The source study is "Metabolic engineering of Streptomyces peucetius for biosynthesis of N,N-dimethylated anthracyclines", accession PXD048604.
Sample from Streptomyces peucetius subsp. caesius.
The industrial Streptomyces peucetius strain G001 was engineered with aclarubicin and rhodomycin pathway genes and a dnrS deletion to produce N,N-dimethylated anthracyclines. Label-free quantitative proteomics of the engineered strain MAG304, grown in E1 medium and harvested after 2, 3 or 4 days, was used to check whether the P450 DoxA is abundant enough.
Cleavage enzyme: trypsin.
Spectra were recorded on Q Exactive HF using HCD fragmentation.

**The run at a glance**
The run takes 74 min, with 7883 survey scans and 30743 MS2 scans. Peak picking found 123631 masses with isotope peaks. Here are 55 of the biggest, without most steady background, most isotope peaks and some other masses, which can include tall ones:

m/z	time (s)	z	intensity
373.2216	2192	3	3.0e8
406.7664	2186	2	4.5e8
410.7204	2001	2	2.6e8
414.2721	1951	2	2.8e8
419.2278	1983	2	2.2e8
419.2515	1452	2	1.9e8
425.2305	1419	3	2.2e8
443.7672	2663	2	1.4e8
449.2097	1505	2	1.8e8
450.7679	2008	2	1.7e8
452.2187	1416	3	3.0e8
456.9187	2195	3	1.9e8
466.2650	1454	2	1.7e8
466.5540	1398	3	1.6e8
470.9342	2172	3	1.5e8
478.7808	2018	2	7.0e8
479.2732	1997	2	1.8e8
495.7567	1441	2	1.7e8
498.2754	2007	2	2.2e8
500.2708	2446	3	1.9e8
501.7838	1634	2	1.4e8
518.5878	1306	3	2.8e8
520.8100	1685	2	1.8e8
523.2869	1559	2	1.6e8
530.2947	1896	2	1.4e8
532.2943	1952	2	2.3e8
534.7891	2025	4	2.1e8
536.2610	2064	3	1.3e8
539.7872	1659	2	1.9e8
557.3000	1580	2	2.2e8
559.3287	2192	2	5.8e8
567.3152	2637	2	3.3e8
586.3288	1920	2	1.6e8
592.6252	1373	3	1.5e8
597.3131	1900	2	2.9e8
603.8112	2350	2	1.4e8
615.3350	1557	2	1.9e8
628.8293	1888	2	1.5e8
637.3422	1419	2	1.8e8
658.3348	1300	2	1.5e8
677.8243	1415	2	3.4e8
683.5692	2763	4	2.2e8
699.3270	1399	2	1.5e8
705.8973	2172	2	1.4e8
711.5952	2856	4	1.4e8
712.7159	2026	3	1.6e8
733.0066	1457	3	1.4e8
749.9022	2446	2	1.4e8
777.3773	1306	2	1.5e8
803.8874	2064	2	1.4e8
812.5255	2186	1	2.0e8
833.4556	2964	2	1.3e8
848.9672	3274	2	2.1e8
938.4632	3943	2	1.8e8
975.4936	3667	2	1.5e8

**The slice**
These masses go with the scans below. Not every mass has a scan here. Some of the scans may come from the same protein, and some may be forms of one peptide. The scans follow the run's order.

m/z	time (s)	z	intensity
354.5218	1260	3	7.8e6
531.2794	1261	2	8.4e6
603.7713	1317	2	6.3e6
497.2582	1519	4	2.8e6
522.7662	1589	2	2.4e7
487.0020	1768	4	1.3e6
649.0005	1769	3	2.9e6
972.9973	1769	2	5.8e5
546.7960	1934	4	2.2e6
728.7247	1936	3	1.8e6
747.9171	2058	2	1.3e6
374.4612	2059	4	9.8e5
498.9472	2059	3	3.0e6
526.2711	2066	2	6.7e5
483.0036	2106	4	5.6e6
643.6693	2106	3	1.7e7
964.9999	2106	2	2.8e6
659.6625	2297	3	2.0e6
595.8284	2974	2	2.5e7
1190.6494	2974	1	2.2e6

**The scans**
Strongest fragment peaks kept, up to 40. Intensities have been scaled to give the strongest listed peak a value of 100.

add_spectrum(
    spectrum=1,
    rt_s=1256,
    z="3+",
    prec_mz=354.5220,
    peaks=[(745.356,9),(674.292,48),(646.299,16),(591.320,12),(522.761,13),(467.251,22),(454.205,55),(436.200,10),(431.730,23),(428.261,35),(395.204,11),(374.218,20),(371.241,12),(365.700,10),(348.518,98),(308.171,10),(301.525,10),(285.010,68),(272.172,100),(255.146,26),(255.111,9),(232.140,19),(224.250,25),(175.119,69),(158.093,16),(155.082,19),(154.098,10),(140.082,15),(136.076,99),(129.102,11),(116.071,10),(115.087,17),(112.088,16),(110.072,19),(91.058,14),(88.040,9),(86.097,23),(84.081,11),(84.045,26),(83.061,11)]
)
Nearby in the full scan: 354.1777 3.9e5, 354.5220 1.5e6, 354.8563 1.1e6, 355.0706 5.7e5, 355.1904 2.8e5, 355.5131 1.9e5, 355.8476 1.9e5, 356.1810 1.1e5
Matched peaks: y1 +R 175.12, y2 +P 272.17, y3 +V 371.24, y4 +G 428.26, y5 +Y 591.32, y6++ +R 374.22, y7++ +D 431.73, y8++ +A 467.25, y1-NH3 158.09, y2-NH3 255.15, y6-NH3++ 365.70, b4-NH3 454.21, b6-NH3 674.29, parent-H2O+++ 348.52, imm Q-NH3 84.05, imm D 88.04, imm R-NH3 112.09, imm Y 136.08
Sequences that fit:
#1 QADRYGVPR	firm, 99%
Protein: Elongation factor G (fusA, A0ABY6IAE1)

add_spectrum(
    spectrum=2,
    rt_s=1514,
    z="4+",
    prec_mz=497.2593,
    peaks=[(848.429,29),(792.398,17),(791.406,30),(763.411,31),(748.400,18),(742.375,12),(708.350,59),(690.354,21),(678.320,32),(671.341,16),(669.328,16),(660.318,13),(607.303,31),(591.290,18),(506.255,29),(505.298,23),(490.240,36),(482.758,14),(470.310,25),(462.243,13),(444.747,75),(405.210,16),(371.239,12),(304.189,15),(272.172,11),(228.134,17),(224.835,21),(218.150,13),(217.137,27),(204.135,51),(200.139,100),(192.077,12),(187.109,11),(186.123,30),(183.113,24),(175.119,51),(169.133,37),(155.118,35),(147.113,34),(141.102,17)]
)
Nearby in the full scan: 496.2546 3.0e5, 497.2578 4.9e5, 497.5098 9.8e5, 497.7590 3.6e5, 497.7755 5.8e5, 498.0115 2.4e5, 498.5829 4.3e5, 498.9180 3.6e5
Matched peaks: y1 +R 175.12, y3 +TE 405.21, y4 +T 506.26, y5 +T 607.30, y6 +T 708.35, y9++ +AGK 482.76, b2 +NI 228.13, b13++ 690.35, b15++ +TT 791.41, a2 200.14
Sequences that fit:
#1 NIGIMAH[Carbamidomethyl]IDAGKTTTTER	speculative, 15%
#2 NIGIM[Carbamidomethyl]AHIDAGKTTTTER	speculative, 5%
#3 [Carbamidomethyl]-NIGIMAHIDAGKTTTTER	speculative, 5%
Protein: Elongation factor G (fusA, A0ABY6IAE1), if the peptide is right

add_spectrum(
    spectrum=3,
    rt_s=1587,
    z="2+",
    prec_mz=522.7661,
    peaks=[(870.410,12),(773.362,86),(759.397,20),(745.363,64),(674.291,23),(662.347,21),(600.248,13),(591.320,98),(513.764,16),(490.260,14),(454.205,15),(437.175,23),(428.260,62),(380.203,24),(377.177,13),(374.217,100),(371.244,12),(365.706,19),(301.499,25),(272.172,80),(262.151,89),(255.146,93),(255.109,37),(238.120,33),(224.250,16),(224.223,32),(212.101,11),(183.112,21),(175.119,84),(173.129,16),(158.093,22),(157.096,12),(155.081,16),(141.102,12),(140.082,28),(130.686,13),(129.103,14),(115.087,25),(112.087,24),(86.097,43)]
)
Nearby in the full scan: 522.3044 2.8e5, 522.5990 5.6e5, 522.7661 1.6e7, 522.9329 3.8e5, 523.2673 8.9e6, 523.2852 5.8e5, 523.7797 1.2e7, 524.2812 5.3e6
Relative to scan 1, the neutral mass is about 17.03 Da lighter. Shared peaks include that scan's y1, y2, y3, y4, y5 and y6++.
Matched peaks: y1 +R 175.12, y2 +P 272.17, y3 +V 371.24, y4 +G 428.26, y5 +Y 591.32, y6++ +R 374.22, b4 454.21, b6 +YG 674.29, b7 +V 773.36, b8 +P 870.41, y1-NH3 158.09, y2-NH3 255.15, y6-NH3++ 365.71, b4-NH3 437.18, b5-NH3 600.25, a2 155.08, a7 745.36, parent-H2O++ 513.76, int GV-CO 129.10, int GV 157.10, imm R-NH3 112.09
Sequences that fit:
#1 [Gln->pyro-Glu]-QADRYGVPR	firm, 99%
Protein: Elongation factor G (fusA, A0ABY6IAE1)

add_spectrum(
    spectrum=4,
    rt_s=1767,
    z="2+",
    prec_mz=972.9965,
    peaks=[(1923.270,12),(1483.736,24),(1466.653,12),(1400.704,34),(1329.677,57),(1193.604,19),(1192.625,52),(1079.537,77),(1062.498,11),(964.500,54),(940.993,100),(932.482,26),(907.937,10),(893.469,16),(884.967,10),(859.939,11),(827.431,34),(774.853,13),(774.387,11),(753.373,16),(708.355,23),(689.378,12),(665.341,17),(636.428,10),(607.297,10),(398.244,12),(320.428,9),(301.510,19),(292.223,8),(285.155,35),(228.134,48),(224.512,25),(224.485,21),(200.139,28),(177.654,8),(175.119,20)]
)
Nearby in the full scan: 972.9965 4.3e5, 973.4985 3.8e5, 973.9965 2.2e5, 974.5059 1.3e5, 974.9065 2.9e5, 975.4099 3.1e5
Matched peaks: y1 +R 175.12, y5 607.30, y6 +T 708.36, y8 +GK 893.47, y9 +A 964.50, y10 +D 1079.54, y11 +I 1192.63, y12 +H 1329.68, y12++ 665.34, y13 +A 1400.70, y14++ +M[Oxidation] 774.39, b2 +NI 228.13, b3 +G 285.16, b4 +I 398.24, b7 +M[Oxidation]AH 753.37, y10-NH3 1062.50, b7-CH4SO 689.38, a2 200.14, parent-CH4SO++ 940.99
Sequences that fit:
#1 NIGIM[Oxidation]AHIDAGKTTTTER	firm, 99%
Protein: Elongation factor G (fusA, A0ABY6IAE1)

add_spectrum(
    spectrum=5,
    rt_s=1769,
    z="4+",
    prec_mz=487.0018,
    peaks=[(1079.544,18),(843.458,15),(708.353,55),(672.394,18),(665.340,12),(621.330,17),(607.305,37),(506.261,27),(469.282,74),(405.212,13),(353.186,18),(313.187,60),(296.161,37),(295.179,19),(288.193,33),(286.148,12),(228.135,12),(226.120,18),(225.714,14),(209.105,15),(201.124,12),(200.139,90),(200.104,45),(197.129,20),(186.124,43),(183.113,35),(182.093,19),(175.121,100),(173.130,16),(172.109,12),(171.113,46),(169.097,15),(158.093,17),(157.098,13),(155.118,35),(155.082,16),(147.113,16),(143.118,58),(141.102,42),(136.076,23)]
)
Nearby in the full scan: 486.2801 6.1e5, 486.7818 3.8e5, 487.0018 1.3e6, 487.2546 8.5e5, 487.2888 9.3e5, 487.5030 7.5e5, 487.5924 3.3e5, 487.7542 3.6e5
The same neutral mass as scan 4, at another charge and at about the same time. Recurring here: that scan's b2, y1, y5, y6, y10 and y12++.
Matched peaks: y1 +R 175.12, y3 +TE 405.21, y4 +T 506.26, y5 +T 607.31, y6 +T 708.35, y10 1079.54, y12++ +HI 665.34, b2 +NI 228.14, y1-NH3 158.09, y2-H2O 286.15, a2 200.14
Sequences that fit:
#1 NIGIM[Oxidation]AHIDAGKTTTTER	good, 90%
Protein: Elongation factor G (fusA, A0ABY6IAE1)

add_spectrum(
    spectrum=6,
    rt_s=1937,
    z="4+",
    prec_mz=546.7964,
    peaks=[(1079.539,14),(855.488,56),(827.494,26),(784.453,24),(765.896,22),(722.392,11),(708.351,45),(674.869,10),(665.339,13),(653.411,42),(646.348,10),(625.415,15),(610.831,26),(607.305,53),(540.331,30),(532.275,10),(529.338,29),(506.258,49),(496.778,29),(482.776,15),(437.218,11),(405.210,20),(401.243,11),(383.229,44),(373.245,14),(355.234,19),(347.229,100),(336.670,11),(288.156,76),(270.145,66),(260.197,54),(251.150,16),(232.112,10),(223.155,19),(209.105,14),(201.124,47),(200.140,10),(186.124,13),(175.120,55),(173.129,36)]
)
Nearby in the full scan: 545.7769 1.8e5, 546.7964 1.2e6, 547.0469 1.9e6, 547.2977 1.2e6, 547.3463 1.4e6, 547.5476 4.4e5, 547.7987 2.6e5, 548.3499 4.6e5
Against scan 4, the neutral mass is about 239.18 Da heavier. Shared peaks include that scan's y1, y5, y6, y10 and y12++.
Matched peaks: y1 +R 175.12, y3 +TE 405.21, y4 +T 506.26, y5 +T 607.31, y6 +T 708.35, y10 1079.54, y12++ +HI 665.34, b5 540.33, b6 +I 653.41, b7 +M 784.45, b8 +A 855.49, b9++ +H 496.78, b11++ +ID 610.83, b12++ +A 646.35, b13++ +G 674.87, a6 625.42, a8 827.49, int GK 186.12, int AH 209.11, int HI-CO 223.16, int HI 251.15, int AHID 437.22
Sequences that fit:
#1 VRNIGIMAHIDAGKTTTTER	firm, 99%
Protein: Elongation factor G (fusA, A0ABY6IAE1)

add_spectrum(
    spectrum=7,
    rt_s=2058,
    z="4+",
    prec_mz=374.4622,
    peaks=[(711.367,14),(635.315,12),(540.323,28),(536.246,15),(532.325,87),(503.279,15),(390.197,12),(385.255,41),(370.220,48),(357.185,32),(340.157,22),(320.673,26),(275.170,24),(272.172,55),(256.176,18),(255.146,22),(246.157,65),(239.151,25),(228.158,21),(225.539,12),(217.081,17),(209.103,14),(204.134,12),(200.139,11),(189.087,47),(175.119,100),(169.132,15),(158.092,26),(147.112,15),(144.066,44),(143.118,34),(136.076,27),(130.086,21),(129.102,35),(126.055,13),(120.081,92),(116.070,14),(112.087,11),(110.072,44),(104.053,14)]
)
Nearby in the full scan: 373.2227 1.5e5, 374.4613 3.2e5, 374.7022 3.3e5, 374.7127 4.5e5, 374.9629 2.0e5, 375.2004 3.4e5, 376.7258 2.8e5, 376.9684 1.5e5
Relative to scan 6, this peptide measures about 689.34 Da lighter. Recurring here: that scan's b5. Moved by the same mass, divided by the ion's charge: scan 6's y10 to 390.20 (y4 here), y12++ to 320.67 (y6++ here).
Matched peaks: y1 +K 147.11, y2 +G 204.13, y3 +A 275.17, y4 +D 390.20, y5 +I 503.28, y6++ +H 320.67, b2 +VR 256.18, b3 +N 370.22, b5 +IG 540.32, y1-H2O 129.10, y1-NH3 130.09, b2-NH3 239.15, imm M 104.05, imm H 110.07, imm R-NH3 112.09
Sequences that fit:
#1 VRNIGIMAHIDAGK	firm, 99%
Protein: Elongation factor G (fusA, A0ABY6IAE1)

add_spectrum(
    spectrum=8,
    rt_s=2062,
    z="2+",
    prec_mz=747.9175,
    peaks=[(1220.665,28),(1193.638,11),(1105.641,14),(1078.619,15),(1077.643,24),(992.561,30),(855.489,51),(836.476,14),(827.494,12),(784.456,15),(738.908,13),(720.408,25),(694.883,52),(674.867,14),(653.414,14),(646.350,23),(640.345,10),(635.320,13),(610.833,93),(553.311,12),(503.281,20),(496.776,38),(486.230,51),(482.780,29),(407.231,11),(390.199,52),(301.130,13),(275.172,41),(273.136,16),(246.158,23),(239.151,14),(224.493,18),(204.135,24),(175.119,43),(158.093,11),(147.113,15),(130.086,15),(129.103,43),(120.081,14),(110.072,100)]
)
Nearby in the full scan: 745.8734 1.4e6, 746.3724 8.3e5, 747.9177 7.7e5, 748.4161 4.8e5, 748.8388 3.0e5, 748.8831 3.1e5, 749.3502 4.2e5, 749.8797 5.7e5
Same neutral mass as scan 7, at another charge and at about the same time. Recurring here: scan 7's y1, y2, y3, y4 and y5.
Matched peaks: y1 +K 147.11, y2 +G 204.14, y3 +A 275.17, y4 +D 390.20, y5 +I 503.28, y6 +H 640.35, b6 653.41, b7 +M 784.46, b8 +A 855.49, b9 +H 992.56, b9++ 496.78, b10 +I 1105.64, b10++ 553.31, b11 +D 1220.67, b11++ 610.83, b12++ +A 646.35, b13++ +G 674.87, y1-H2O 129.10, y1-NH3 130.09, b2-NH3 239.15, a8 827.49, a10 1077.64, parent-H2O++ 738.91, imm H 110.07
Sequences that fit:
#1 VRNIGIMAHIDAGK	firm, 99%
Protein: Elongation factor G (fusA, A0ABY6IAE1)

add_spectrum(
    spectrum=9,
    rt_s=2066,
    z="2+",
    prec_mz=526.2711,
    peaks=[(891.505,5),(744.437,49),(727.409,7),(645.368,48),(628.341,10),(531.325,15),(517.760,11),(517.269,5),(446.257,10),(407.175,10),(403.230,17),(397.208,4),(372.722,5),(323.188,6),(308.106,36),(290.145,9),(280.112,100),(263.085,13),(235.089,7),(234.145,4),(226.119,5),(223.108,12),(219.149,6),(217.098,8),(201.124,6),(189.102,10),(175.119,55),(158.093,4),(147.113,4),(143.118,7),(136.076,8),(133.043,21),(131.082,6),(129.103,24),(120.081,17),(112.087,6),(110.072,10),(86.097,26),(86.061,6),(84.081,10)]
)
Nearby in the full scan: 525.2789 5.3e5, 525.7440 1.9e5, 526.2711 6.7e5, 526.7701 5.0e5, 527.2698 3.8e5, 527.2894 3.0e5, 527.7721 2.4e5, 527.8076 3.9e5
Matched peaks: y1 +R 175.12, y2 +D 290.15, y3 +L 403.23, y4 +K 531.33, y5 +N 645.37, y5++ 323.19, y6 +V 744.44, y6++ 372.72, y7 +F 891.51, y7++ 446.26, b2 +C[Carbamidomethyl]F 308.11, b3 +V 407.18, y1-NH3 158.09, y5-NH3 628.34, y6-NH3 727.41, a1 133.04, a2 280.11, parent-H2O++ 517.27, parent-NH3++ 517.76, imm K-NH3 84.08, imm L/I 86.10, imm R-NH3 112.09, imm F 120.08
Sequences that fit:
#1 C[Carbamidomethyl]FVNKLDR	firm, 99%
Protein: Elongation factor G (fusA, A0ABY6IAE1)

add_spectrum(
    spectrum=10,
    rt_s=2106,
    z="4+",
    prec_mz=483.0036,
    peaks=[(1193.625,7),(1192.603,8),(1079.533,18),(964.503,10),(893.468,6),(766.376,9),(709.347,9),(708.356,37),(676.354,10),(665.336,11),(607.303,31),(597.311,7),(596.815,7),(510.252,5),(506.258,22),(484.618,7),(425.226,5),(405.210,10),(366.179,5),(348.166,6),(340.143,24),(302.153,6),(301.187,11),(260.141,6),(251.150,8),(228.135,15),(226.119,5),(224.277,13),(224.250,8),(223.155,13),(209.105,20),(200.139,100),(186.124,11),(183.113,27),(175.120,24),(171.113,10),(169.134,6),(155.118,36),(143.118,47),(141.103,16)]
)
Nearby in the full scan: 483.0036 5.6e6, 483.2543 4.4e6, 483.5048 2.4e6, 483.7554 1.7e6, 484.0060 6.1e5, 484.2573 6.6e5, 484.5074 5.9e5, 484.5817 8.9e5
Against scan 5, the neutral mass is about 15.99 Da lighter. Shared peaks include that scan's b2, y1, y3, y4, y5, y6, y10 and y12++.
Matched peaks: y1 +R 175.12, y3 +TE 405.21, y4 +T 506.26, y5 +T 607.30, y6 +T 708.36, y8 +GK 893.47, y9 +A 964.50, y10 +D 1079.53, y11 +I 1192.60, y11++ 596.82, y12++ +H 665.34, y14++ +MA 766.38, b2 +NI 228.14, b10-NH3++ 510.25, a2 200.14, int IG-CO 143.12, int IG 171.11, int GK 186.12, int AH 209.11, int HI-CO 223.16, int HI 251.15, int GIM 302.15, int MAH 340.14, int HID 366.18, y11++ isotope 597.31
Sequences that fit:
#1 NIGIMAHIDAGKTTTTER	firm, 99%
Protein: Elongation factor G (fusA, A0ABY6IAE1)

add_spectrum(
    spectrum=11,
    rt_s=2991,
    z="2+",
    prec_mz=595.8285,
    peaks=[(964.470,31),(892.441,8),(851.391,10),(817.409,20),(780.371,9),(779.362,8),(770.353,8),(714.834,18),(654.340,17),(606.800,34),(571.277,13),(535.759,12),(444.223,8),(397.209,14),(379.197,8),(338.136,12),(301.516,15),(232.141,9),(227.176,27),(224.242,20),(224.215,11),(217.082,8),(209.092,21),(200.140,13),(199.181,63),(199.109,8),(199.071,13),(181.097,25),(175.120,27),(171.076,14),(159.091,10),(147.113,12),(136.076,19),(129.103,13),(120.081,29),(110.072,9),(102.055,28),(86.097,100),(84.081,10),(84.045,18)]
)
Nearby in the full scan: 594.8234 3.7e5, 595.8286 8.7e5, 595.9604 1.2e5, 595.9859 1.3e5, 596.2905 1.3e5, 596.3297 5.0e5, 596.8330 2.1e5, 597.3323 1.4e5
Matched peaks: y1 +K 147.11, y3 +SY 397.21, y6 +TGV 654.34, y7 +Y 817.41, y8 +F 964.47, b2 +IL 227.18, y1-H2O 129.10, y3-H2O 379.20, a2 199.18, imm K-NH3 84.08, imm L/I 86.10, imm F 120.08, imm Y 136.08
Sequences that fit:
#1 ILFYTGVSYK	firm, 99%
Protein: Elongation factor G (fusA, A0ABY6IAE1)

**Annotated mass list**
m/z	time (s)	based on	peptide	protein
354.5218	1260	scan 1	QADRYGVPR	fusA
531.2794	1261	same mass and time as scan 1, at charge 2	QADRYGVPR	fusA
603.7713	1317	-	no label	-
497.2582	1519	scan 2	NIGIMAH[Carbamidomethyl]IDAGKTTTTER (only a guess)	fusA, if the peptide is right
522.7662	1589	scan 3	[Gln->pyro-Glu]-QADRYGVPR	fusA
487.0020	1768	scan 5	NIGIM[Oxidation]AHIDAGKTTTTER	fusA
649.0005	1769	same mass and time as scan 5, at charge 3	NIGIM[Oxidation]AHIDAGKTTTTER	fusA
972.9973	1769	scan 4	NIGIM[Oxidation]AHIDAGKTTTTER	fusA
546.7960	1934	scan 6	VRNIGIMAHIDAGKTTTTER	fusA
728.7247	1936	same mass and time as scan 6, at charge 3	VRNIGIMAHIDAGKTTTTER	fusA
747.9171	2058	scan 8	VRNIGIMAHIDAGK	fusA
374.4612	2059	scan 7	VRNIGIMAHIDAGK	fusA
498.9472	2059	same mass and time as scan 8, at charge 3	VRNIGIMAHIDAGK	fusA
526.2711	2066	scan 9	C[Carbamidomethyl]FVNKLDR	fusA
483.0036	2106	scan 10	NIGIMAHIDAGKTTTTER	fusA
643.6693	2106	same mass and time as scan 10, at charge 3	NIGIMAHIDAGKTTTTER	fusA
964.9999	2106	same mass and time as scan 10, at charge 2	NIGIMAHIDAGKTTTTER	fusA
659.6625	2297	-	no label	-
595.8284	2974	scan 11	ILFYTGVSYK	fusA
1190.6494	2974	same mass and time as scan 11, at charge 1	ILFYTGVSYK	fusA

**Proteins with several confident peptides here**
- Scans 1, 3, 4, 5, 6, 7, 8, 9, 10 and 11: 6 peptides of Elongation factor G (fusA, A0ABY6IAE1). These scans cover residues 11-40, 127-135 and 137-144 of its 708 residues. Scan 2 may belong here too.